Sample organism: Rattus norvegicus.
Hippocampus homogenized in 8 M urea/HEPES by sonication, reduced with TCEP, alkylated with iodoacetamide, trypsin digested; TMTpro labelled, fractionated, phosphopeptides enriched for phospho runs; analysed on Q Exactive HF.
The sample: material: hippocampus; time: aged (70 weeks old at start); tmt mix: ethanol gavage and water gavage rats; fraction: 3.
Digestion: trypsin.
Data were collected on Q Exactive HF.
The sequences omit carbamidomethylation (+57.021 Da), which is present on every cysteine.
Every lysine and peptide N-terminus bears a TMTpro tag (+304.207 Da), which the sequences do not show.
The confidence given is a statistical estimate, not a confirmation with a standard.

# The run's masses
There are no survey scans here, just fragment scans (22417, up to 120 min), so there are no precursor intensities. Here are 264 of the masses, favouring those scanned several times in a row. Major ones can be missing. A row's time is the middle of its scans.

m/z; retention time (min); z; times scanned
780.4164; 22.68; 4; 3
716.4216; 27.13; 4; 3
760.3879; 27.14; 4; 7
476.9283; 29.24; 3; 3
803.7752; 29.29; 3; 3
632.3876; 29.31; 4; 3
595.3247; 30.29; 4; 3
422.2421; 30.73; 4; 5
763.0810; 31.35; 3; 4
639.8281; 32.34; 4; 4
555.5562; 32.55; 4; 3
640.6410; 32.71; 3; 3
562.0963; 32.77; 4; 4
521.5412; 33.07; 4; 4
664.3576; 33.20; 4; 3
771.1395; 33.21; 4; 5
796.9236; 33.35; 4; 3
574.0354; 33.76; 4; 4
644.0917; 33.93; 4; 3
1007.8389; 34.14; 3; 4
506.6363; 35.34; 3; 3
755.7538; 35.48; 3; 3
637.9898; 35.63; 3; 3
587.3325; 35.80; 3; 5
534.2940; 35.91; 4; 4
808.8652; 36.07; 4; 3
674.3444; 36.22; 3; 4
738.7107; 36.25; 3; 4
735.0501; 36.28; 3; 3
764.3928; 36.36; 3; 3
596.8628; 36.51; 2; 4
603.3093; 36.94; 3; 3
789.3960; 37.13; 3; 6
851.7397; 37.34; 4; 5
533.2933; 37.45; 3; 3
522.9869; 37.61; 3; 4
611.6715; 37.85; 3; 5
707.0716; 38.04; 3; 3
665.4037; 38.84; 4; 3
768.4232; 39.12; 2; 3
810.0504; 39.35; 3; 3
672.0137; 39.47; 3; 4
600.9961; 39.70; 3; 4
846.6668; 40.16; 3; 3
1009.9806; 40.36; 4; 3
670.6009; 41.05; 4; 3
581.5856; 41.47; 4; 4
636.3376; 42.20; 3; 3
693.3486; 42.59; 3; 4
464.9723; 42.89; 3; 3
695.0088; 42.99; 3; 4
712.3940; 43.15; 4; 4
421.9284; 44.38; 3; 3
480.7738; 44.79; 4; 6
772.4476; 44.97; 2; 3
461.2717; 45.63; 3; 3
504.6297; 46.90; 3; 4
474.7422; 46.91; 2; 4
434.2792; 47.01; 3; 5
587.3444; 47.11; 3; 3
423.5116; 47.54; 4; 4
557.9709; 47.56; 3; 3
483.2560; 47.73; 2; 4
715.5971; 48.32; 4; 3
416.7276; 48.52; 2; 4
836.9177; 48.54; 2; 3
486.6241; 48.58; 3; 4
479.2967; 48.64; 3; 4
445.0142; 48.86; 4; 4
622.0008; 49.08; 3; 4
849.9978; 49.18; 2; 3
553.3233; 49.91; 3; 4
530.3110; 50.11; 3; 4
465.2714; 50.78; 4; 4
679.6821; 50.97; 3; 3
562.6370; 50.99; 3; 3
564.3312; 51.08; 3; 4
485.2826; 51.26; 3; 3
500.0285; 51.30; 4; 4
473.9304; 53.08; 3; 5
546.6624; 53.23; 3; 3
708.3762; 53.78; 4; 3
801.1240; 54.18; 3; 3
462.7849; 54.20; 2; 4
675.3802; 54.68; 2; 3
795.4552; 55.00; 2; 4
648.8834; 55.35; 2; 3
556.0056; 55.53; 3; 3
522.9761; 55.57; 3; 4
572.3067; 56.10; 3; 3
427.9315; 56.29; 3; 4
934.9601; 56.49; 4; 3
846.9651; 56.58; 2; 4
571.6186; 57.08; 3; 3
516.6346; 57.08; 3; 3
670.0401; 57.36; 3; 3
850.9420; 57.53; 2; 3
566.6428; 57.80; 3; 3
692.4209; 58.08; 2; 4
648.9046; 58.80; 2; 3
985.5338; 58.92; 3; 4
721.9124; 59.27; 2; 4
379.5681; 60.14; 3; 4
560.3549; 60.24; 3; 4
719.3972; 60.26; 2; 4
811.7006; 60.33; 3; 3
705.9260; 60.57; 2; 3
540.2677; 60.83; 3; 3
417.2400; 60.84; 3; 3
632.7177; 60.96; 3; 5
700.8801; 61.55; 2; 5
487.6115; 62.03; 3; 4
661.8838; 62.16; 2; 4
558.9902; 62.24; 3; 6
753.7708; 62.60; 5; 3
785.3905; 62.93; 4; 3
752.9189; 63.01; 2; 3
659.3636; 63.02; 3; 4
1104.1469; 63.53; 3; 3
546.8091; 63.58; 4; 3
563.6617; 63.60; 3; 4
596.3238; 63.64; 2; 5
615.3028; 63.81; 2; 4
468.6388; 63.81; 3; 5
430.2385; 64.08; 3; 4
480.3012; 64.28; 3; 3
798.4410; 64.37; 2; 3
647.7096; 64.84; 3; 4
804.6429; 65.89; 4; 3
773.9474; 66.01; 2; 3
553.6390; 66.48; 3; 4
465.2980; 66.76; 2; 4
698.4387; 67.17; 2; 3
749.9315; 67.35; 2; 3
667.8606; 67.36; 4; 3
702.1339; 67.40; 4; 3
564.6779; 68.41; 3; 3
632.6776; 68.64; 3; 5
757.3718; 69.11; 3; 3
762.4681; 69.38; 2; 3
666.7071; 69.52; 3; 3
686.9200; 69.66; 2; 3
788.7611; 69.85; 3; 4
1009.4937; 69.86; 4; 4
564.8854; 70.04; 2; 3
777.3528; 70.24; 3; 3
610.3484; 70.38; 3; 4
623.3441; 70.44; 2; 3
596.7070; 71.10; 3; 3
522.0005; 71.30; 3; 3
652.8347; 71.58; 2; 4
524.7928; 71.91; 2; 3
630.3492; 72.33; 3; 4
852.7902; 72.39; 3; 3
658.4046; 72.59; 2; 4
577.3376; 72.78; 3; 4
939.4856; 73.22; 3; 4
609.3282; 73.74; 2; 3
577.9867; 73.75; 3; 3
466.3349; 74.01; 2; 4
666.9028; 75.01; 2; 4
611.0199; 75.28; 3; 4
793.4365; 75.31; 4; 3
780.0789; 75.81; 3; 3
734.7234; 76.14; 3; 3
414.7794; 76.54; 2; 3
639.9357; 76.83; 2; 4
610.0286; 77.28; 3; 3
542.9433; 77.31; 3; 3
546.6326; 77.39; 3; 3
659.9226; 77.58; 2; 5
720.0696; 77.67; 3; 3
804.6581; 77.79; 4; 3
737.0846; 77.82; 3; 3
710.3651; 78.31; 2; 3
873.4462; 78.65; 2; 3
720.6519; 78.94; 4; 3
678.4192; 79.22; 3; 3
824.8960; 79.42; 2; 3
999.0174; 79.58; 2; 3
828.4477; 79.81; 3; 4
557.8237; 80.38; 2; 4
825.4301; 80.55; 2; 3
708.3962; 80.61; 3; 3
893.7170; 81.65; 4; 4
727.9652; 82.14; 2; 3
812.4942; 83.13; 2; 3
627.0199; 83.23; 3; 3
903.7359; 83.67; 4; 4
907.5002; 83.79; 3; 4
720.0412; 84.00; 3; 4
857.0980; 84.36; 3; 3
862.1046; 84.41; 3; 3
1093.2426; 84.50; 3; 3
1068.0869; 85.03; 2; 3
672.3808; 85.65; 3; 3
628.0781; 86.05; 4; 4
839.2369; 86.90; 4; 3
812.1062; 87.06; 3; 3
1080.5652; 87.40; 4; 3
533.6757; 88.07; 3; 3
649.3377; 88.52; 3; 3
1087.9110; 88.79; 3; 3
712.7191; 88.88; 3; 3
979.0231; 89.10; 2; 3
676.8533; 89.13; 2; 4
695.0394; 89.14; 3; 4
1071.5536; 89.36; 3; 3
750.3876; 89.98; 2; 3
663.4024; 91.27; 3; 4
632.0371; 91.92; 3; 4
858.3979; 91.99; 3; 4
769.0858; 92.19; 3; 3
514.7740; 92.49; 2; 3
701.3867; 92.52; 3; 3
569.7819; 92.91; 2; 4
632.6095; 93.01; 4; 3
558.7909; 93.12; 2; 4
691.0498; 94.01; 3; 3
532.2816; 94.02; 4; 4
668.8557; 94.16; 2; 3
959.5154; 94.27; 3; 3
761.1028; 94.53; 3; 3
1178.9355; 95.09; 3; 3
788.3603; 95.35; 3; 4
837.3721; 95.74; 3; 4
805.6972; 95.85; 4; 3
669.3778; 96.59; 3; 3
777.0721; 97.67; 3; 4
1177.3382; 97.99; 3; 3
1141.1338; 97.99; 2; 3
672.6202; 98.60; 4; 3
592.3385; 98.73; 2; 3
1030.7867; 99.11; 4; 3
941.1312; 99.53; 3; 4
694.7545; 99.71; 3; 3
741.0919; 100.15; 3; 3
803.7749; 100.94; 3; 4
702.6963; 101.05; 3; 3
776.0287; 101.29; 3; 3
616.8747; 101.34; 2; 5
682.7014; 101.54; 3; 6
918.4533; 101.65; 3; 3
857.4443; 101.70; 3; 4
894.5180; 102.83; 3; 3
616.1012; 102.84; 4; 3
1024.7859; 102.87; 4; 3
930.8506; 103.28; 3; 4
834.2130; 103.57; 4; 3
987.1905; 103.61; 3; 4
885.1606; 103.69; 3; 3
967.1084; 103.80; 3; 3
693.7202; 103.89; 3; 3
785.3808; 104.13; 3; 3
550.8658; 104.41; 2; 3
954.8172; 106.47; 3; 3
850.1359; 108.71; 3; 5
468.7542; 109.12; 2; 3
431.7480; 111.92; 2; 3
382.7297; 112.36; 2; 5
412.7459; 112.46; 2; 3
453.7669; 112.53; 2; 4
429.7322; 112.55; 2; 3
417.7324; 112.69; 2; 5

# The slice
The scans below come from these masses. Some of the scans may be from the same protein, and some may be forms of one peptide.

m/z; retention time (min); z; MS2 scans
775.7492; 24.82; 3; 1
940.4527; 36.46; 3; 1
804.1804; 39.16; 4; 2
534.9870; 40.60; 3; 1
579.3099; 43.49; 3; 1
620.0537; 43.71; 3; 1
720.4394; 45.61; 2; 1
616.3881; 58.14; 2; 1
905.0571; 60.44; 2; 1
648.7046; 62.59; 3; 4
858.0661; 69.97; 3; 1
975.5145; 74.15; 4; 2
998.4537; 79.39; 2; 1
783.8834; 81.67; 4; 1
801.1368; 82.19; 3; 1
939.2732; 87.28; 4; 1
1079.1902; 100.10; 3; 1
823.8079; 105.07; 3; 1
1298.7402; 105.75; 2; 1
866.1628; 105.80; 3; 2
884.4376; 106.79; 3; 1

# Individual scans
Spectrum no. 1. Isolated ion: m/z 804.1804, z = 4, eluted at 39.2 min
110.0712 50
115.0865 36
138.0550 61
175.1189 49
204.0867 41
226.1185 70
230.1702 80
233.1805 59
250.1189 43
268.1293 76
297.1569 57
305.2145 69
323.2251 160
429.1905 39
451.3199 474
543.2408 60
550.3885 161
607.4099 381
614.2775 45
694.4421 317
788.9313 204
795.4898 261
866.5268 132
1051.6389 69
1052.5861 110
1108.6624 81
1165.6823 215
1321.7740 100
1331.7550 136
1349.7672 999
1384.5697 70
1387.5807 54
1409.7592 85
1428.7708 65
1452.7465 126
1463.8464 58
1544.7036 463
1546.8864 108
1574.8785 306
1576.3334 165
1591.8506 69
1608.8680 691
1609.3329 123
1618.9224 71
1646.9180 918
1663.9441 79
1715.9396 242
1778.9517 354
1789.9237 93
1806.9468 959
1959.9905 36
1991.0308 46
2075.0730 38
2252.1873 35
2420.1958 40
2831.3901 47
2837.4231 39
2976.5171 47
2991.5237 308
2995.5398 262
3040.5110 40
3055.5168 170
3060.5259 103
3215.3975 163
Candidates:
#1 KGEQGGPSPQACPSTAGEATSGVK [confident]
Protein: Translation initiation factor eIF2B subunit delta (Eif2b4, Q63186)
Fragment ions:
* 451.3199 = y_1
* 550.3885 = y_2
* 607.4099 = y_3
* 694.4421 = y_4
* 795.4898 = y_5
* 866.5268 = y_6
* 1052.5861 = y_8
* 1051.6389 = b_4
* 1108.6624 = b_5
* 1165.6823 = b_6
* 1349.7672 = b_8
* 1574.8785 = b_10
* 1331.7550 = b_8-H2O
* 1321.7740 = a_8
* 1546.8864 = a_10
* 297.1569 = PQA internal
* 543.2408 = PSTAGE internal
* 305.2145 = whole tag

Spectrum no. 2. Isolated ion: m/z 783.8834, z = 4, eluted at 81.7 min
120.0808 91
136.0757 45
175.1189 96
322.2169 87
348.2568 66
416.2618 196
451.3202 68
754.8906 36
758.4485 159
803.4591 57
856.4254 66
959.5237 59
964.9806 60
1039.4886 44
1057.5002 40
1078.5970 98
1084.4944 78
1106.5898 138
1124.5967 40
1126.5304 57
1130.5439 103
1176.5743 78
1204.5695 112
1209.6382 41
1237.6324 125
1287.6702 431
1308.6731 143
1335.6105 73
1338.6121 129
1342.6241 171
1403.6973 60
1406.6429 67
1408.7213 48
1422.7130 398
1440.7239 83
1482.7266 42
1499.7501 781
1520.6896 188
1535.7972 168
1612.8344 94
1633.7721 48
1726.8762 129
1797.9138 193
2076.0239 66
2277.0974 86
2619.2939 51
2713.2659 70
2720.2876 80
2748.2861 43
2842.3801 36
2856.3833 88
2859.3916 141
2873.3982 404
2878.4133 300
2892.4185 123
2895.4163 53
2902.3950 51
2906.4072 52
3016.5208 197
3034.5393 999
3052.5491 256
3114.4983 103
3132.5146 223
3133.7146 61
Candidates: none found

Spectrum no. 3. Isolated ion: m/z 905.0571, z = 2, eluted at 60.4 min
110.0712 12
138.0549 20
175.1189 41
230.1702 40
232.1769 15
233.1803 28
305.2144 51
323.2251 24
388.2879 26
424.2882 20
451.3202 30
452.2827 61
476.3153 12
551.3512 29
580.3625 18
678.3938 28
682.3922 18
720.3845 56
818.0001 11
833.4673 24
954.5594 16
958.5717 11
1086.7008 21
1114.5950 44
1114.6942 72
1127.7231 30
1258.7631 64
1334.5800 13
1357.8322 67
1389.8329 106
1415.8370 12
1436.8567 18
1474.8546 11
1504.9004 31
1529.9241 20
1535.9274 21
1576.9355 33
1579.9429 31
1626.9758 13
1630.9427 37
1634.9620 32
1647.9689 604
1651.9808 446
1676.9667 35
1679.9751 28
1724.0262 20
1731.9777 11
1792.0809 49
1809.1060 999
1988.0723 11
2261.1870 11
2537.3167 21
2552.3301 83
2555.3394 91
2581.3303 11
Candidates:
#1 FVMKPPQVVR [fairly confident]
Protein: Eukaryotic translation initiation factor 2 subunit 2 (Eif2s2, A6KI11)
Fragment ions:
* 175.1189 = y_1
* 1127.7231 = y_7
* 1258.7631 = y_8
* 1357.8322 = y_9
* 452.2827 = b_1
* 551.3512 = b_2
* 682.3922 = b_3
* 1114.6942 = b_4
* 1436.8567 = b_7
* 1535.9274 = b_8
* 818.0001 = b_9^2
* 678.3938 = y_6-NH3
* 424.2882 = a_1
* 1086.7008 = a_4
* 1809.1060 = prec
* 305.2144 = whole tag

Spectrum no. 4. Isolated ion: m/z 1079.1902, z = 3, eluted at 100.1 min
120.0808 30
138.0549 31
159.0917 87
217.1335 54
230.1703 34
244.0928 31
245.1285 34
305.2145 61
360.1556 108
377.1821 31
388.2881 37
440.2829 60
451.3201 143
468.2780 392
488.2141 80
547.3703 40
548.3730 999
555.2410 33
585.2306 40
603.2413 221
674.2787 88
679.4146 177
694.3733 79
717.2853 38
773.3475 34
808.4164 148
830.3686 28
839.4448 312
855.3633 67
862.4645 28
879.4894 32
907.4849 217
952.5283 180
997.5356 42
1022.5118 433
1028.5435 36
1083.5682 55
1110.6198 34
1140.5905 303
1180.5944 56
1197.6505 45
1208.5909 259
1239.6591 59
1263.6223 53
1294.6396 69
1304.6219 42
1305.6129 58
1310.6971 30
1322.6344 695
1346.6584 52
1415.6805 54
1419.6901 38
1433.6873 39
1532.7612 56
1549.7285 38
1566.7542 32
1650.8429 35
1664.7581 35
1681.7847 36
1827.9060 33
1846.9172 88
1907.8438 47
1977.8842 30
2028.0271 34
Candidates:
#1 YPENVDWNPFDQDAVGMLCMPK isolated at M+1 [confident]
Protein: DENN domain-containing protein 5A (Dennd5a, G3V7Q0)
Fragment ions:
* 451.3201 = y_1
* 548.3730 = y_2
* 679.4146 = y_3
* 839.4448 = y_4
* 952.5283 = y_5
* 1083.5682 = y_6
* 1140.5905 = y_7
* 1239.6591 = y_8
* 1310.6971 = y_9
* 468.2780 = b_1
* 694.3733 = b_3
* 808.4164 = b_4
* 907.4849 = b_5
* 1022.5118 = b_6
* 1208.5909 = b_7
* 1322.6344 = b_8
* 1419.6901 = b_9
* 1566.7542 = b_10
* 1681.7847 = b_11
* 1304.6219 = b_8-H2O
* 1305.6129 = b_8-NH3
* 1549.7285 = b_10-NH3
* 1664.7581 = b_11-NH3
* 1907.8438 = b_13-NH3
* 1977.8842 = b_14-H2O
* 440.2829 = a_1
* 879.4894 = a_5
* 1180.5944 = a_7
* 1294.6396 = a_8
* 217.1335 = PF-CO internal
* 244.0928 = EN internal
* 245.1285 = PF internal
* 360.1556 = PFD internal
* 488.2141 = PFDQ internal
* 555.2410 = PENVD internal
* 603.2413 = PFDQD internal
* 674.2787 = PFDQDA internal
* 120.0808 = immonium F
* 159.0917 = immonium W
* 305.2145 = whole tag

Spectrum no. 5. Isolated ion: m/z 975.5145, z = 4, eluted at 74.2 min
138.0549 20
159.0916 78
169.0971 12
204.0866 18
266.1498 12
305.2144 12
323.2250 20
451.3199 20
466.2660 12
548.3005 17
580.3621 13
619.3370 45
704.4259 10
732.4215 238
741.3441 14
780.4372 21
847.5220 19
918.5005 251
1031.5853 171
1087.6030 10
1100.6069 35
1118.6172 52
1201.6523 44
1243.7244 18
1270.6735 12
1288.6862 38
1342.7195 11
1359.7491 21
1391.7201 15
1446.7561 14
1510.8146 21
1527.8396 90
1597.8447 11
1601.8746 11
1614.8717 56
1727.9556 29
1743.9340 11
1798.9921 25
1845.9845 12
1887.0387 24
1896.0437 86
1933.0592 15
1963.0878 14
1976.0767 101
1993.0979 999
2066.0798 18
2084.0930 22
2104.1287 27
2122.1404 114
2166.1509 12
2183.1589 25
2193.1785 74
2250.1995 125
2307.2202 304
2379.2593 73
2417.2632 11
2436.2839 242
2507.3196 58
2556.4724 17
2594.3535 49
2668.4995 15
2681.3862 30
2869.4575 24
Candidates:
#1 QDALWISTSSAGAGGAEPPALSPAPASPARPVSPAPGR [fairly confident]
Protein: Arf-GAP with GTPase, ANK repeat and PH domain-containing protein 2 (Agap2, Q8CGU4)
Fragment ions:
* 780.4372 = y_8
* 1359.7491 = y_14
* 1527.8396 = y_16
* 1614.8717 = y_17
* 1727.9556 = y_18
* 1798.9921 = y_19
* 1896.0437 = y_20
* 1993.0979 = y_21
* 2122.1404 = y_22
* 2193.1785 = y_23
* 2250.1995 = y_24
* 2307.2202 = y_25
* 548.3005 = b_2
* 619.3370 = b_3
* 732.4215 = b_4
* 918.5005 = b_5
* 1031.5853 = b_6
* 1118.6172 = b_7
* 1087.6030 = y_11-NH3
* 1342.7195 = y_14-NH3
* 1510.8146 = y_16-NH3
* 1597.8447 = y_17-NH3
* 1976.0767 = y_21-NH3
* 2104.1287 = y_22-H2O
* 2417.2632 = y_27-H2O
* 1100.6069 = b_7-H2O
* 1201.6523 = b_8-H2O
* 1288.6862 = b_9-H2O
* 1446.7561 = b_11-H2O
* 704.4259 = a_4
* 169.0971 = PA internal
* 266.1498 = PPA internal
* 466.2660 = PPALS internal
* 159.0916 = immonium W
* 305.2144 = whole tag

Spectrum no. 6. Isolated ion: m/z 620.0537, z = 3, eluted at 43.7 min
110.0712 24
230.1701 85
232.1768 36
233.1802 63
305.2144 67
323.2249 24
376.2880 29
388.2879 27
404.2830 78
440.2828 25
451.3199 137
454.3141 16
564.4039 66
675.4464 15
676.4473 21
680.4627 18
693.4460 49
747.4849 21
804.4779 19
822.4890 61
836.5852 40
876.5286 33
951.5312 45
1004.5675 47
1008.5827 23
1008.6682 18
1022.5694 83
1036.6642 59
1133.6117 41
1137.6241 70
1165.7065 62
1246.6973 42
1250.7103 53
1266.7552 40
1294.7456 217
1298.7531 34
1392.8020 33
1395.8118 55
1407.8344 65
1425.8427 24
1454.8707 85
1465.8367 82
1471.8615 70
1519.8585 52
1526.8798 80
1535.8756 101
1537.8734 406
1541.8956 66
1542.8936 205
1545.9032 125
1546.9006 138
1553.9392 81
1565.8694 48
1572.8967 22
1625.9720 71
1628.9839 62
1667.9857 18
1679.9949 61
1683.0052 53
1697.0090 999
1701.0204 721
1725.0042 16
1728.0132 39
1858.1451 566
Candidates:
#1 VKAEEELK [confident]
Protein: UPF2, regulator of nonsense mediated mRNA decay (Upf2, A0ABK0L3P4)
Fragment ions:
* 451.3199 = y_1
* 564.4039 = y_2
* 693.4460 = y_3
* 822.4890 = y_4
* 951.5312 = y_5
* 1022.5694 = y_6
* 1454.8707 = y_7
* 404.2830 = b_1
* 836.5852 = b_2
* 454.3141 = b_3^2
* 1036.6642 = b_4
* 1165.7065 = b_5
* 1294.7456 = b_6
* 1407.8344 = b_7
* 804.4779 = y_4-H2O
* 1004.5675 = y_6-H2O
* 376.2880 = a_1
* 1008.6682 = a_4
* 1266.7552 = a_6
* 1858.1451 = prec
* 305.2144 = whole tag

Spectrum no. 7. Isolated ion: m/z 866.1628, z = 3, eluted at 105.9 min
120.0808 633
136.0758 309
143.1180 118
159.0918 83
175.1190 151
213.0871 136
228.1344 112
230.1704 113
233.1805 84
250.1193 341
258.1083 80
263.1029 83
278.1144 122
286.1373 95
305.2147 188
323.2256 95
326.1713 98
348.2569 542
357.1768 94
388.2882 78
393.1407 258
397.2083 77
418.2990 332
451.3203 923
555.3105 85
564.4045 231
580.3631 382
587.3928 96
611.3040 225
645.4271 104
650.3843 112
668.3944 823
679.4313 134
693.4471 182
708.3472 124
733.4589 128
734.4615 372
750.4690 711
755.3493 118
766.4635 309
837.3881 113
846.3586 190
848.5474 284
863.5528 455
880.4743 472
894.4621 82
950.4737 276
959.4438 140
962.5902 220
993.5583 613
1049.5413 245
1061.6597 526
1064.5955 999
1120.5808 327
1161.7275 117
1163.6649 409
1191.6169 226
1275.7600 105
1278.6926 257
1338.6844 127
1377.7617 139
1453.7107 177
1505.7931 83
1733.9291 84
Candidates:
#1 YSIPDLAVDVEQVIGLEK [confident]
Protein: Rap guanine nucleotide exchange factor 2 (Rapgef2, F1M386)
Fragment ions:
* 451.3203 = y_1
* 580.3631 = y_2
* 693.4471 = y_3
* 750.4690 = y_4
* 863.5528 = y_5
* 555.3105 = b_2
* 668.3944 = b_3
* 880.4743 = b_5
* 993.5583 = b_6
* 1064.5955 = b_7
* 1163.6649 = b_8
* 1278.6926 = b_9
* 1377.7617 = b_10
* 1733.9291 = b_13
* 650.3843 = b_3-H2O
* 213.0871 = PD internal
* 228.1344 = QV internal
* 258.1083 = EQ internal
* 326.1713 = IPD internal
* 357.1768 = VEQ internal
* 397.2083 = PDLA internal
* 611.3040 = PDLAVD internal
* 136.0758 = immonium Y
* 305.2147 = whole tag

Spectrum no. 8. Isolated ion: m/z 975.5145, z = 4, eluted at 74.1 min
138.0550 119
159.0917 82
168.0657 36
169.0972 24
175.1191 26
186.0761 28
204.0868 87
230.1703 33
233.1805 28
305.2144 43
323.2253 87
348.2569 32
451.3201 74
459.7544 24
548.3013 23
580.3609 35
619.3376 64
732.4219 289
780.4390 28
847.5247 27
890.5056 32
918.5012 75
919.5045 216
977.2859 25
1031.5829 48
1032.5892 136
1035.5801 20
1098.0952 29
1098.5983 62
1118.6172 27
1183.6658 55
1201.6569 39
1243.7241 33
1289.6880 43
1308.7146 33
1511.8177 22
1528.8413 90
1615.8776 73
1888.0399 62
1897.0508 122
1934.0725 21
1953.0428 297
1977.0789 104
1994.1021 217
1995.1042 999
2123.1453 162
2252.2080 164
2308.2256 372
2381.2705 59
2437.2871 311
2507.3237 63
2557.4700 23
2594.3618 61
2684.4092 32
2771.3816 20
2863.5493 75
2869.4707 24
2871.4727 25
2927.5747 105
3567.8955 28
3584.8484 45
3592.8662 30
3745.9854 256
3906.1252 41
The same precursor as scan 5 and at about the same time. Shared peaks include scan 5's b_2, b_3, b_4, b_5, b_6, b_7 and y_8.
Candidates:
#1 QDALWISTSSAGAGGAEPPALSPAPASPARPVSPAPGR [tentative]
Protein: Arf-GAP with GTPase, ANK repeat and PH domain-containing protein 2 (Agap2, Q8CGU4), if the peptide is right
Fragment ions:
* 175.1191 = y_1
* 780.4390 = y_8
* 548.3013 = b_2
* 619.3376 = b_3
* 732.4219 = b_4
* 918.5012 = b_5
* 1031.5829 = b_6
* 1118.6172 = b_7
* 919.5045 = y_9-NH3
* 1201.6569 = b_8-H2O
* 890.5056 = a_5
* 159.0917 = immonium W
* 305.2144 = whole tag

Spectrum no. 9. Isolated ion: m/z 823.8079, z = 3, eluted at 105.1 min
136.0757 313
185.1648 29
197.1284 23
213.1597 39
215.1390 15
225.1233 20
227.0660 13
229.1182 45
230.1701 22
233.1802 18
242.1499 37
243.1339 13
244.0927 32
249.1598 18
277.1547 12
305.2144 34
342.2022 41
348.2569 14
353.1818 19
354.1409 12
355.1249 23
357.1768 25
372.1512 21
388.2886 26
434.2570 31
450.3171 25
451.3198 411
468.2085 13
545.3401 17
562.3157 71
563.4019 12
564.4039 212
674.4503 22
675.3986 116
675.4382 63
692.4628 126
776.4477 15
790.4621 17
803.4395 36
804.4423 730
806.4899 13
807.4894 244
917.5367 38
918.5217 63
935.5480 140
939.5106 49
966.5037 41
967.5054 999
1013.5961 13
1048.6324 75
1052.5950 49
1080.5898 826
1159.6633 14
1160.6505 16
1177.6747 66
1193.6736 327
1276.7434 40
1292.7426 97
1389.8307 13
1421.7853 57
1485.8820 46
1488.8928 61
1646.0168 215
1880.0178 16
Candidates:
#1 EQLEYIIVELQDQLK [confident]
Protein: RUN domain-containing protein 3B (Rundc3b, Q3B7K9)
Fragment ions:
* 451.3198 = y_1
* 564.4039 = y_2
* 692.4628 = y_3
* 807.4894 = y_4
* 935.5480 = y_5
* 1048.6324 = y_6
* 1177.6747 = y_7
* 1276.7434 = y_8
* 1389.8307 = y_9
* 434.2570 = b_1
* 562.3157 = b_2
* 675.3986 = b_3
* 804.4423 = b_4
* 967.5054 = b_5
* 1080.5898 = b_6
* 1193.6736 = b_7
* 1292.7426 = b_8
* 1421.7853 = b_9
* 674.4503 = y_3-H2O
* 675.4382 = y_3-NH3
* 790.4621 = y_4-NH3
* 917.5367 = y_5-H2O
* 918.5217 = y_5-NH3
* 1159.6633 = y_7-H2O
* 1160.6505 = y_7-NH3
* 1485.8820 = y_10-NH3
* 776.4477 = a_4
* 939.5106 = a_5
* 1052.5950 = a_6
* 185.1648 = IV-CO internal
* 213.1597 = IV internal
* 215.1390 = LE-CO internal
* 225.1233 = LE-H2O internal
* 229.1182 = VE internal
* 242.1499 = QL internal
* 243.1339 = LE internal
* 244.0927 = QD internal
* 249.1598 = YI-CO internal
* 277.1547 = YI internal
* 342.2022 = IVE internal
* 357.1768 = LQD internal
* 372.1512 = QDQ internal
* 136.0757 = immonium Y
* 305.2144 = whole tag

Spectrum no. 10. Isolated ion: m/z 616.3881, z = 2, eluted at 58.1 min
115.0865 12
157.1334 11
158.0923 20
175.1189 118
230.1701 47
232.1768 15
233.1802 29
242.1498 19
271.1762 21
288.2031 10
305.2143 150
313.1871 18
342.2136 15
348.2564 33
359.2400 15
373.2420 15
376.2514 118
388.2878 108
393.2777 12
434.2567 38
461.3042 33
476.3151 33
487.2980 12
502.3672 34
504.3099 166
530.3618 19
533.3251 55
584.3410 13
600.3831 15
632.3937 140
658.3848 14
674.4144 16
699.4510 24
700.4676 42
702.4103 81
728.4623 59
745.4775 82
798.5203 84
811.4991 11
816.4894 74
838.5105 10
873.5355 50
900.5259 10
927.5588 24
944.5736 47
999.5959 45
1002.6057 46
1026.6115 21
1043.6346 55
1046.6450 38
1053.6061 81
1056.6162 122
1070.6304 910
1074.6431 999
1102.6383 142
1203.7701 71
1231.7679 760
Candidates:
#1 EVVIQAIR [fairly confident]
Protein: Rap guanine nucleotide exchange factor 2 (Rapgef2, F1M386)
Fragment ions:
* 175.1189 = y_1
* 288.2031 = y_2
* 359.2400 = y_3
* 487.2980 = y_4
* 600.3831 = y_5
* 699.4510 = y_6
* 798.5203 = y_7
* 434.2567 = b_1
* 533.3251 = b_2
* 632.3937 = b_3
* 745.4775 = b_4
* 873.5355 = b_5
* 944.5736 = b_6
* 158.0923 = y_1-NH3
* 271.1762 = y_2-NH3
* 342.2136 = y_3-NH3
* 1231.7679 = prec
* 305.2143 = whole tag

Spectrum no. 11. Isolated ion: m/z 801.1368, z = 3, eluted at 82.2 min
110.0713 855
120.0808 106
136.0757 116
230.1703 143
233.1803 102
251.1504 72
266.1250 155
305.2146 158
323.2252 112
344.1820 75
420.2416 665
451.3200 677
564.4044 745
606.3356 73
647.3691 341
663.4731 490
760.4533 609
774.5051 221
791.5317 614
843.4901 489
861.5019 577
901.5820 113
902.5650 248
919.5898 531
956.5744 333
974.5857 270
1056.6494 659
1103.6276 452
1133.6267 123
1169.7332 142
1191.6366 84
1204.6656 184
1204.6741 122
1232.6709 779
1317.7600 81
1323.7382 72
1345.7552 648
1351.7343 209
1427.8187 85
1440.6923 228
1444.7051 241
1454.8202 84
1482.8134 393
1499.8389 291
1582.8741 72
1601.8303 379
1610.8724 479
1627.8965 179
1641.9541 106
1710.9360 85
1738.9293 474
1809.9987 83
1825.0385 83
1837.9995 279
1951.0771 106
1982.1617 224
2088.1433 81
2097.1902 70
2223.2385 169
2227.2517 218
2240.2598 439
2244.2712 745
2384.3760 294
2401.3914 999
Candidates: unidentified

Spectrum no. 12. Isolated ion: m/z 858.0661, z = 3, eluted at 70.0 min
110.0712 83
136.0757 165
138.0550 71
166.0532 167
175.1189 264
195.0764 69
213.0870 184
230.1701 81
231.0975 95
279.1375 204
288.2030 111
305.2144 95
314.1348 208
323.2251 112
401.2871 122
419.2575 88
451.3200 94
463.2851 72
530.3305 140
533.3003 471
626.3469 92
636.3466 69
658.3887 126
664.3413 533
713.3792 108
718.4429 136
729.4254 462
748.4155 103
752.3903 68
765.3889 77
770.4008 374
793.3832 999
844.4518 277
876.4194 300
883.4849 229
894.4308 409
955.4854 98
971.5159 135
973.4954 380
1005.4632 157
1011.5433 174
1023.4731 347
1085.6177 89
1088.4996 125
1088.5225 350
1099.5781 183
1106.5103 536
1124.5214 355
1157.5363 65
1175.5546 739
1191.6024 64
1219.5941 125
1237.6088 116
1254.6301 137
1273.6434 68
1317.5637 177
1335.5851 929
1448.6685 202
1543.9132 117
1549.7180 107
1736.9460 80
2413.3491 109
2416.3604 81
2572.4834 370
Candidates:
#1 NNMETETLCSDEDAQELLR [confident]
Protein: Rap guanine nucleotide exchange factor 2 (Rapgef2, F1M386)
Fragment ions:
* 175.1189 = y_1
* 288.2030 = y_2
* 401.2871 = y_3
* 530.3305 = y_4
* 658.3887 = y_5
* 729.4254 = y_6
* 844.4518 = y_7
* 973.4954 = y_8
* 1088.5225 = y_9
* 1175.5546 = y_10
* 1335.5851 = y_11
* 1448.6685 = y_12
* 1549.7180 = y_13
* 419.2575 = b_1
* 533.3003 = b_2
* 664.3413 = b_3
* 793.3832 = b_4
* 894.4308 = b_5
* 1023.4731 = b_6
* 1124.5214 = b_7
* 1237.6088 = b_8
* 955.4854 = y_8-H2O
* 1157.5363 = y_10-H2O
* 1317.5637 = y_11-H2O
* 876.4194 = b_5-H2O
* 1005.4632 = b_6-H2O
* 1106.5103 = b_7-H2O
* 1219.5941 = b_8-H2O
* 636.3466 = a_3
* 765.3889 = a_4
* 213.0870 = ET-H2O internal
* 231.0975 = ET internal
* 305.2144 = whole tag

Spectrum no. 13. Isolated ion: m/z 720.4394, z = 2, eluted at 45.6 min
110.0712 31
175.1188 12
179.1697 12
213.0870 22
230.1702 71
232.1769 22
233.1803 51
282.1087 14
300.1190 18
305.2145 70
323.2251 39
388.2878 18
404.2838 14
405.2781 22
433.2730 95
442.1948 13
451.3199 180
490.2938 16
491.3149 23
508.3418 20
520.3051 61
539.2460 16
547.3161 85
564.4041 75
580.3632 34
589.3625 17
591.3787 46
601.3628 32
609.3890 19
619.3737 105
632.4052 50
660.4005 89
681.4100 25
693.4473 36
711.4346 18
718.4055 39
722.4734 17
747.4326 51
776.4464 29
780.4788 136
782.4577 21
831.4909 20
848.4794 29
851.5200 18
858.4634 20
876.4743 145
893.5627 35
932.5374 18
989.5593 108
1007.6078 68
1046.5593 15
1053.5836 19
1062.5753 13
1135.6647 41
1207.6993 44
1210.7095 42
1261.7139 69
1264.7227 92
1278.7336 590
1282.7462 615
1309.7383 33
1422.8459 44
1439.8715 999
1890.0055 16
Candidates:
#1 GQVELTGK [tentative]
#2 QGVELTGK [tentative]
The peaks leave doubt about the order of one residue pair.
Protein: Alkyldihydroxyacetonephosphate synthase, peroxisomal (Agps, Q9EQR2), if the peptide is right
Fragment ions (best match):
* 451.3199 = y_1
* 508.3418 = y_2
* 609.3890 = y_3
* 722.4734 = y_4
* 851.5200 = y_5
* 490.2938 = b_2
* 589.3625 = b_3
* 718.4055 = b_4
* 831.4909 = b_5
* 932.5374 = b_6
* 989.5593 = b_7
* 491.3149 = y_2-NH3
* 591.3787 = y_3-H2O
* 711.4346 = prec-H2O^2
* 1439.8715 = prec
* 305.2145 = whole tag
Probably mixed in: QNISEIK [z=2] - b_2 547.3161, y_2 564.4041, b_3 660.4005, y_3 693.4473, b_4 747.4326, y_4 780.4788, b_5 876.4743, y_5 893.5627, y_6 1007.6078

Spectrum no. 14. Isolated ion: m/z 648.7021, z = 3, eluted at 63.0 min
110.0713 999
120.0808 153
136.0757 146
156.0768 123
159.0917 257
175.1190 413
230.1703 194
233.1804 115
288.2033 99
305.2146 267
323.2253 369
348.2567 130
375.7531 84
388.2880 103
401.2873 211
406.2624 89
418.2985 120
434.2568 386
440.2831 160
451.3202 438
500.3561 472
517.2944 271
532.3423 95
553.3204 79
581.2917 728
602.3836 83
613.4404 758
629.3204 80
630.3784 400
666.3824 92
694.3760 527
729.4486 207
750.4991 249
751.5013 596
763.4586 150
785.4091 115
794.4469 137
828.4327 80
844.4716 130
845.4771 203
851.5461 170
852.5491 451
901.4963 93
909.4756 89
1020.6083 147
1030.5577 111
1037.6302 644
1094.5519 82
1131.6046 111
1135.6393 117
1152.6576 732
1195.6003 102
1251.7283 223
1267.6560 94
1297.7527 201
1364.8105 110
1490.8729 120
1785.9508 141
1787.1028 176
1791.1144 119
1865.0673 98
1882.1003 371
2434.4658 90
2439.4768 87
Candidates:
#1 EM[Oxidation]LVDGQTHLVLIR [confident]
Protein: Arf-GAP with GTPase, ANK repeat and PH domain-containing protein 2 (Agap2, Q8CGU4)
Fragment ions:
* 175.1190 = y_1
* 288.2033 = y_2
* 401.2873 = y_3
* 500.3561 = y_4
* 613.4404 = y_5
* 750.4991 = y_6
* 375.7531 = y_6^2
* 851.5461 = y_7
* 434.2568 = b_1
* 581.2917 = b_2
* 694.3760 = b_3
* 517.2944 = b_2-CH4SO
* 630.3784 = b_3-CH4SO
* 729.4486 = b_4-CH4SO
* 844.4716 = b_5-CH4SO
* 901.4963 = b_6-CH4SO
* 1267.6560 = b_9-CH4SO
* 406.2624 = a_1
* 666.3824 = a_3
* 110.0713 = immonium H
* 305.2146 = whole tag

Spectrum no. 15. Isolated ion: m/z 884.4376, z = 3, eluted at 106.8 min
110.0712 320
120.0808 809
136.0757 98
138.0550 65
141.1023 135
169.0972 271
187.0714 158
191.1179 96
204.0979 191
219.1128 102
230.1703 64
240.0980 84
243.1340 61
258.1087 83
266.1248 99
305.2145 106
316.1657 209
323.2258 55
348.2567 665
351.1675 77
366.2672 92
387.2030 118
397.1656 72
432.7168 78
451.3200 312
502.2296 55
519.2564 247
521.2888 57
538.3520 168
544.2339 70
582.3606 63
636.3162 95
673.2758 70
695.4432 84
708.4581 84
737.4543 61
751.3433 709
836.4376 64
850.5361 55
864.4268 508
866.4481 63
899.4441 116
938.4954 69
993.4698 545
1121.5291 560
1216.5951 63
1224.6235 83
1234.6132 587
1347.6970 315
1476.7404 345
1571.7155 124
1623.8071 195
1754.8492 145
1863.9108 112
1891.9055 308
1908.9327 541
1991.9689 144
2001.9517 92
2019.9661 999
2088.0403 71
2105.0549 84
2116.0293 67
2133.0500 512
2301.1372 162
Candidates:
#1 TDDDIEQLLEFMHQLPAFAN [confident]
Protein: Rap guanine nucleotide exchange factor 2 (Rapgef2, F1M386)
Fragment ions:
* 204.0979 = y_2
* 351.1675 = y_3
* 519.2564 = y_5
* 521.2888 = b_2
* 636.3162 = b_3
* 751.3433 = b_4
* 864.4268 = b_5
* 993.4698 = b_6
* 1121.5291 = b_7
* 1234.6132 = b_8
* 1347.6970 = b_9
* 1476.7404 = b_10
* 1623.8071 = b_11
* 1754.8492 = b_12
* 1891.9055 = b_13
* 2019.9661 = b_14
* 2133.0500 = b_15
* 2301.1372 = b_17
* 187.0714 = y_2-NH3
* 502.2296 = y_5-NH3
* 1216.5951 = b_8-H2O
* 2001.9517 = b_14-H2O
* 2116.0293 = b_15-NH3
* 836.4376 = a_5
* 1863.9108 = a_13
* 1991.9689 = a_14
* 2105.0549 = a_15
* 141.1023 = PA-CO internal
* 169.0972 = PA internal
* 191.1179 = AF-CO internal
* 219.1128 = AF internal
* 240.0980 = EQ-H2O internal
* 243.1340 = IE internal
* 258.1087 = EQ internal
* 266.1248 = HQ internal
* 316.1657 = PAF internal
* 387.2030 = PAFA internal
* 397.1656 = MHQ internal
* 544.2339 = FMHQ internal
* 110.0712 = immonium H
* 120.0808 = immonium F
* 305.2145 = whole tag

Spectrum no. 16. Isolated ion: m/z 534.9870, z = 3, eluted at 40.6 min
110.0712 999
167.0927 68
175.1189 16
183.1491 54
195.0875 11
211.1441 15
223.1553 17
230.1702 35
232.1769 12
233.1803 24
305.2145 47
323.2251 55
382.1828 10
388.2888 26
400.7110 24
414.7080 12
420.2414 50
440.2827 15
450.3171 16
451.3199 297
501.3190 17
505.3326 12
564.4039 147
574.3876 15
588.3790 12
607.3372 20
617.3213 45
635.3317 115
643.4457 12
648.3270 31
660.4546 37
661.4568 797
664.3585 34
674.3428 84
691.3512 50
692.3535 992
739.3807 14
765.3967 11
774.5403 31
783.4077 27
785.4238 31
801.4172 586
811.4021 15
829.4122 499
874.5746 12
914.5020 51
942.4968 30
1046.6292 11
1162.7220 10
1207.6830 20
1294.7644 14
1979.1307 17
Candidates:
#1 DGGTGHIPLK [confident]
Protein: SPRY domain-containing protein 7 (Spryd7, Q5M7T2)
Fragment ions:
* 451.3199 = y_1
* 564.4039 = y_2
* 661.4568 = y_3
* 774.5403 = y_4
* 420.2414 = b_1
* 635.3317 = b_4
* 692.3535 = b_5
* 829.4122 = b_6
* 942.4968 = b_7
* 643.4457 = y_3-H2O
* 617.3213 = b_4-H2O
* 674.3428 = b_5-H2O
* 811.4021 = b_6-H2O
* 607.3372 = a_4
* 664.3585 = a_5
* 801.4172 = a_6
* 914.5020 = a_7
* 167.0927 = GH-CO internal
* 183.1491 = IP-CO internal
* 195.0875 = GH internal
* 211.1441 = IP internal
* 110.0712 = immonium H
* 305.2145 = whole tag

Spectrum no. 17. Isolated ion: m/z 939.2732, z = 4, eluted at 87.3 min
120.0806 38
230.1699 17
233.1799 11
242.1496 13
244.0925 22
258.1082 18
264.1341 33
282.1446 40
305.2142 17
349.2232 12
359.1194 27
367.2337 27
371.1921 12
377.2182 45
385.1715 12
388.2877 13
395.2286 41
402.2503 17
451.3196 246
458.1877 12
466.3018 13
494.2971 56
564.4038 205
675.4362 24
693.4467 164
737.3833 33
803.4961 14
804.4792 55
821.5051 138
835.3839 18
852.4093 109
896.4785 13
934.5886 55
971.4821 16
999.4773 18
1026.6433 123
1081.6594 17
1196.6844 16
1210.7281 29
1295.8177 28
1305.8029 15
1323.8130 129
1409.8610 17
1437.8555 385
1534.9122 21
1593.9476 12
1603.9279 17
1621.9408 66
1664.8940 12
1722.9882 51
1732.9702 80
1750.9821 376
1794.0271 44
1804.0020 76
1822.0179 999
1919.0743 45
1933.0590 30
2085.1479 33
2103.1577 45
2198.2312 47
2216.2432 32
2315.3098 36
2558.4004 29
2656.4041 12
Candidates:
#1 TTSKPSINPSEAPPSIVNEDFLQELK [confident]
Protein: Alkyldihydroxyacetonephosphate synthase, peroxisomal (Agps, Q9EQR2)
Fragment ions:
* 451.3196 = y_1
* 564.4038 = y_2
* 693.4467 = y_3
* 821.5051 = y_4
* 934.5886 = y_5
* 1081.6594 = y_6
* 1196.6844 = y_7
* 1933.0590 = y_14
* 1026.6433 = b_4
* 1210.7281 = b_6
* 1323.8130 = b_7
* 1437.8555 = b_8
* 1534.9122 = b_9
* 1621.9408 = b_10
* 1750.9821 = b_11
* 1822.0179 = b_12
* 1919.0743 = b_13
* 2103.1577 = b_15
* 2216.2432 = b_16
* 2315.3098 = b_17
* 2558.4004 = b_19
* 675.4362 = y_3-H2O
* 803.4961 = y_4-H2O
* 804.4792 = y_4-NH3
* 402.2503 = y_4-H2O^2
* 1305.8029 = b_7-H2O
* 1603.9279 = b_10-H2O
* 1732.9702 = b_11-H2O
* 1804.0020 = b_12-H2O
* 2085.1479 = b_15-H2O
* 2198.2312 = b_16-H2O
* 2656.4041 = b_20-NH3
* 1295.8177 = a_7
* 1409.8610 = a_8
* 1593.9476 = a_10
* 1722.9882 = a_11
* 1794.0271 = a_12
* 242.1496 = LQ internal
* 244.0925 = NE internal
* 258.1082 = QE internal
* 264.1341 = PPS-H2O internal
* 282.1446 = PPS internal
* 359.1194 = NED internal
* 371.1921 = LQE internal
* 385.1715 = PSEA internal
* 395.2286 = PPSI internal
* 458.1877 = VNED internal
* 494.2971 = PPSIV internal
* 120.0806 = immonium F
* 305.2142 = whole tag

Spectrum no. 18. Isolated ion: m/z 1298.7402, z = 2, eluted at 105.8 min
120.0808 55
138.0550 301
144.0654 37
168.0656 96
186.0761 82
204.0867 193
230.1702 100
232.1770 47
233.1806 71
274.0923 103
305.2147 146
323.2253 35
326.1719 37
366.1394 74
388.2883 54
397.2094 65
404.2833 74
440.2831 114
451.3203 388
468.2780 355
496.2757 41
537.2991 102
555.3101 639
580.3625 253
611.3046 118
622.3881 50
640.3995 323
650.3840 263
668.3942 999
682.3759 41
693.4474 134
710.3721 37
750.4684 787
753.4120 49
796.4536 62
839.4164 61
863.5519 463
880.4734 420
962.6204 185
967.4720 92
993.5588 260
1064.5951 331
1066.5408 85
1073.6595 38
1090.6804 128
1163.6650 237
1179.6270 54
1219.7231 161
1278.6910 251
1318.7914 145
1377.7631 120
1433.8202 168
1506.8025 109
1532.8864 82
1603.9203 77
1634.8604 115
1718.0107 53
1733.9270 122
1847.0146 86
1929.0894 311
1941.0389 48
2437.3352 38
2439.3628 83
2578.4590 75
The same neutral mass as scan 7, in a different charge state and at about the same time. Shared peaks include scan 7's b_9, b_10, b_13, y_1, y_2, y_3, y_4 and y_5.
Candidates:
#1 YSIPDLAVDVEQVIGLEK [confident]
Protein: Rap guanine nucleotide exchange factor 2 (Rapgef2, F1M386)
Fragment ions:
* 451.3203 = y_1
* 580.3625 = y_2
* 693.4474 = y_3
* 750.4684 = y_4
* 863.5519 = y_5
* 962.6204 = y_6
* 1090.6804 = y_7
* 1219.7231 = y_8
* 1318.7914 = y_9
* 1433.8202 = y_10
* 1532.8864 = y_11
* 1603.9203 = y_12
* 1929.0894 = y_15
* 468.2780 = b_1
* 555.3101 = b_2
* 668.3942 = b_3
* 880.4734 = b_5
* 993.5588 = b_6
* 1064.5951 = b_7
* 1163.6650 = b_8
* 1278.6910 = b_9
* 1377.7631 = b_10
* 1506.8025 = b_11
* 1634.8604 = b_12
* 1733.9270 = b_13
* 1847.0146 = b_14
* 1073.6595 = y_7-NH3
* 537.2991 = b_2-H2O
* 650.3840 = b_3-H2O
* 440.2831 = a_1
* 640.3995 = a_3
* 326.1719 = IPD internal
* 397.2094 = PDLA internal
* 496.2757 = PDLAV internal
* 611.3046 = PDLAVD internal
* 305.2147 = whole tag

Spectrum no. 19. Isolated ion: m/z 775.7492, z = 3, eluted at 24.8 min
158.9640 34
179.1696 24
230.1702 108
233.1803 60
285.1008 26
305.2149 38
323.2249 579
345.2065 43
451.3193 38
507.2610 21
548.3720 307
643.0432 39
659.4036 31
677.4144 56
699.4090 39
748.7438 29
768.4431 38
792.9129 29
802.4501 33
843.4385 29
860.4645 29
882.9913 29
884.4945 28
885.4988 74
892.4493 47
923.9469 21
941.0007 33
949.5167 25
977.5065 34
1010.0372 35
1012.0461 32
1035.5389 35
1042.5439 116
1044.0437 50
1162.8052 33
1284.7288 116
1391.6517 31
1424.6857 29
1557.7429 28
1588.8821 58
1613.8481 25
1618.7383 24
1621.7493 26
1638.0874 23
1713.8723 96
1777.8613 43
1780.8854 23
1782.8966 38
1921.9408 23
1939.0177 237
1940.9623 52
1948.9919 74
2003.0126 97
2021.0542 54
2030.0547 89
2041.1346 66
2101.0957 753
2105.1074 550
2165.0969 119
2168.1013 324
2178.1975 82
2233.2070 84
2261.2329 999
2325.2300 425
Candidates: not identified

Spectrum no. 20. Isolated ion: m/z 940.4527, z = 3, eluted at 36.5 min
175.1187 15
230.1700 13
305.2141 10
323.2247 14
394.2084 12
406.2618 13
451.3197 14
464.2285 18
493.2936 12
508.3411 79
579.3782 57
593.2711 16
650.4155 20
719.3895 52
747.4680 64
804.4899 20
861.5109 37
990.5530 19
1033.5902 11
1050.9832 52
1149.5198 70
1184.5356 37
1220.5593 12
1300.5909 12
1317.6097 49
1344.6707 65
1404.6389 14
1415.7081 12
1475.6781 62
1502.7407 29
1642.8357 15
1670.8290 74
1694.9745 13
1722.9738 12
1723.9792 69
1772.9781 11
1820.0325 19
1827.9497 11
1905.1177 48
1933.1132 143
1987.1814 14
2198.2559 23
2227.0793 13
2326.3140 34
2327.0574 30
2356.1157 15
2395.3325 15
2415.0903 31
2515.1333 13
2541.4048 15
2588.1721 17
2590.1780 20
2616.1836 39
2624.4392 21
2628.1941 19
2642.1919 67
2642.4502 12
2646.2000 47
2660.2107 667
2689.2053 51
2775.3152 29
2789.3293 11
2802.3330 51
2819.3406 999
Candidates:
#1 TSPEPQREDASPAPGTTAEEAMSR [fairly confident]
Protein: Large proline-rich protein BAG6 (Bag6, Q6MG49)
Fragment ions:
* 175.1187 = y_1
* 464.2285 = y_4
* 593.2711 = y_5
* 1149.5198 = y_11
* 1220.5593 = y_12
* 1317.6097 = y_13
* 1404.6389 = y_14
* 1475.6781 = y_15
* 1050.9832 = y_20^2
* 2327.0574 = y_22
* 406.2618 = b_1
* 493.2936 = b_2
* 719.3895 = b_4
* 1344.6707 = b_9
* 1415.7081 = b_10
* 1502.7407 = b_11
* 1670.8290 = b_13
* 2227.0793 = b_19
* 2356.1157 = b_20
* 1300.5909 = y_13-NH3
* 2628.1941 = b_23-NH3
* 1642.8357 = a_13
* 2819.3406 = prec
* 305.2141 = whole tag

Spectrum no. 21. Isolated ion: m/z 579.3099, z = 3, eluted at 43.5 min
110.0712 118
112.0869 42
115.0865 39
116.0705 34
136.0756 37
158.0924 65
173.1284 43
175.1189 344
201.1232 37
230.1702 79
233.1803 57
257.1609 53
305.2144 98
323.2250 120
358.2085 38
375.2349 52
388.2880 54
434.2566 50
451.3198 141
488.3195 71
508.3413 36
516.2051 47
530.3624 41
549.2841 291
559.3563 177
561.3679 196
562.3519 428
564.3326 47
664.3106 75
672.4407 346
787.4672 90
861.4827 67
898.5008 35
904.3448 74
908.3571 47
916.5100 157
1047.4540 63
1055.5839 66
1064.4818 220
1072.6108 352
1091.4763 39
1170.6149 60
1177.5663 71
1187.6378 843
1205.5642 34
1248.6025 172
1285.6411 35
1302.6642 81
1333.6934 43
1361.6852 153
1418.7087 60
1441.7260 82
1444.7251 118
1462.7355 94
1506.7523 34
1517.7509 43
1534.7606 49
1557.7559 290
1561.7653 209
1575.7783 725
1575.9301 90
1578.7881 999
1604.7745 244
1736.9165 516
Candidates:
#1 EDDREDIALTVR [confident]
Protein: Versican core protein (Vcan, D4A8Y6)
Fragment ions:
* 175.1189 = y_1
* 375.2349 = y_3
* 488.3195 = y_4
* 559.3563 = y_5
* 672.4407 = y_6
* 787.4672 = y_7
* 916.5100 = y_8
* 1072.6108 = y_9
* 1187.6378 = y_10
* 1302.6642 = y_11
* 434.2566 = b_1
* 549.2841 = b_2
* 664.3106 = b_3
* 1064.4818 = b_6
* 1177.5663 = b_7
* 1248.6025 = b_8
* 1361.6852 = b_9
* 1462.7355 = b_10
* 158.0924 = y_1-NH3
* 257.1609 = y_2-NH3
* 358.2085 = y_3-NH3
* 898.5008 = y_8-H2O
* 1055.5839 = y_9-NH3
* 1170.6149 = y_10-NH3
* 1285.6411 = y_11-NH3
* 1047.4540 = b_6-NH3
* 1444.7251 = b_10-H2O
* 1333.6934 = a_9
* 173.1284 = TV-CO internal
* 201.1232 = TV internal
* 516.2051 = DDRE internal
* 112.0869 = immonium R-NH3
* 305.2144 = whole tag

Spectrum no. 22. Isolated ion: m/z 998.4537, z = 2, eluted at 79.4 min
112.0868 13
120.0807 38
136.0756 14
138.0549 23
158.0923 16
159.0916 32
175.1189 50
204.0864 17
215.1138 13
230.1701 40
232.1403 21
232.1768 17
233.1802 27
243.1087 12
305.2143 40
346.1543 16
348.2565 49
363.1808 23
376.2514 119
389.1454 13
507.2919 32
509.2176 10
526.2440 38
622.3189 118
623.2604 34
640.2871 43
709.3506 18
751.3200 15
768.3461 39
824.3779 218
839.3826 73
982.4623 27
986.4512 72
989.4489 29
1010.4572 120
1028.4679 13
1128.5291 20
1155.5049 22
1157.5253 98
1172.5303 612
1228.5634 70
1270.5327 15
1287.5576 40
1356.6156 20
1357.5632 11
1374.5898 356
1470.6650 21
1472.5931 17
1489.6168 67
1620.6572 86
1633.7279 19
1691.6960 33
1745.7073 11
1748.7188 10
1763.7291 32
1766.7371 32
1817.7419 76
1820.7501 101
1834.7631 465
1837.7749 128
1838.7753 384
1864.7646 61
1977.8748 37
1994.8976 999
Candidates:
#1 AMDSDWFAQNYMGR [confident]
Protein: Trifunctional enzyme subunit beta, mitochondrial (Hadhb, Q60587)
Fragment ions:
* 175.1189 = y_1
* 232.1403 = y_2
* 363.1808 = y_3
* 526.2440 = y_4
* 640.2871 = y_5
* 768.3461 = y_6
* 839.3826 = y_7
* 986.4512 = y_8
* 1172.5303 = y_9
* 1287.5576 = y_10
* 1374.5898 = y_11
* 1489.6168 = y_12
* 1620.6572 = y_13
* 376.2514 = b_1
* 507.2919 = b_2
* 622.3189 = b_3
* 709.3506 = b_4
* 824.3779 = b_5
* 1010.4572 = b_6
* 1157.5253 = b_7
* 1228.5634 = b_8
* 1356.6156 = b_9
* 1470.6650 = b_10
* 1633.7279 = b_11
* 158.0923 = y_1-NH3
* 215.1138 = y_2-NH3
* 346.1543 = y_3-NH3
* 509.2176 = y_4-NH3
* 623.2604 = y_5-NH3
* 751.3200 = y_6-NH3
* 1155.5049 = y_9-NH3
* 1270.5327 = y_10-NH3
* 1357.5632 = y_11-NH3
* 1472.5931 = y_12-NH3
* 348.2565 = a_1
* 982.4623 = a_6
* 989.4489 = prec-H2O^2
* 243.1087 = QN internal
* 389.1454 = SDW internal
* 112.0868 = immonium R-NH3
* 120.0807 = immonium F
* 136.0756 = immonium Y
* 159.0916 = immonium W
* 305.2143 = whole tag

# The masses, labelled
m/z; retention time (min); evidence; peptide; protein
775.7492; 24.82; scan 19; unknown; -
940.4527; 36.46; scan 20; TSPEPQREDASPAPGTTAEEAMSR; Bag6
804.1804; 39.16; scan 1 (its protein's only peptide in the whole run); KGEQGGPSPQACPSTAGEATSGVK; Eif2b4 (rests on one peptide)
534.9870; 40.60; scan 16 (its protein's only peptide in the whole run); DGGTGHIPLK; Spryd7 (rests on one peptide)
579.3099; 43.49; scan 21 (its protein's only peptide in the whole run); EDDREDIALTVR; Vcan (rests on one peptide)
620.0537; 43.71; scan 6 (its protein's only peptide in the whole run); VKAEEELK; Upf2 (rests on one peptide)
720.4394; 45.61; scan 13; GQVELTGK (uncertain); Agps, if the peptide is right
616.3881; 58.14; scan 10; EVVIQAIR; Rapgef2
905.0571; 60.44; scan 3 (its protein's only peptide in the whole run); FVMKPPQVVR; Eif2s2 (rests on one peptide)
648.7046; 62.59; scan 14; EM[Oxidation]LVDGQTHLVLIR; Agap2
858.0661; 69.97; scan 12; NNMETETLCSDEDAQELLR; Rapgef2
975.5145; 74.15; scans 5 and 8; QDALWISTSSAGAGGAEPPALSPAPASPARPVSPAPGR; Agap2
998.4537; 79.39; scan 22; AMDSDWFAQNYMGR; Hadhb
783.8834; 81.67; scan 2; unknown; -
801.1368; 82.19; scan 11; unknown; -
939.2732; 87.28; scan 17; TTSKPSINPSEAPPSIVNEDFLQELK; Agps
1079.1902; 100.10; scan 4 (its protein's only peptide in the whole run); YPENVDWNPFDQDAVGMLCMPK isolated at M+1; Dennd5a (rests on one peptide)
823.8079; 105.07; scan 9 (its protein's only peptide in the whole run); EQLEYIIVELQDQLK; Rundc3b (rests on one peptide)
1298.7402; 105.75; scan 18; YSIPDLAVDVEQVIGLEK; Rapgef2
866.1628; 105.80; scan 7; YSIPDLAVDVEQVIGLEK; Rapgef2
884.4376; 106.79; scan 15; TDDDIEQLLEFMHQLPAFAN; Rapgef2

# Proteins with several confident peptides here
- Scans 5 and 14: 2 peptides of Arf-GAP with GTPase, ANK repeat and PH domain-containing protein 2 (Agap2, Q8CGU4). These scans cover residues 73-110 and 439-452 of its 1186 residues. Scan 8 may belong here too.
- Scans 7, 10, 12, 15 and 18: 4 peptides of Rap guanine nucleotide exchange factor 2 (Rapgef2, F1M386). These scans cover residues 119-138, 500-517, 632-639 and 689-707 of its 1496 residues.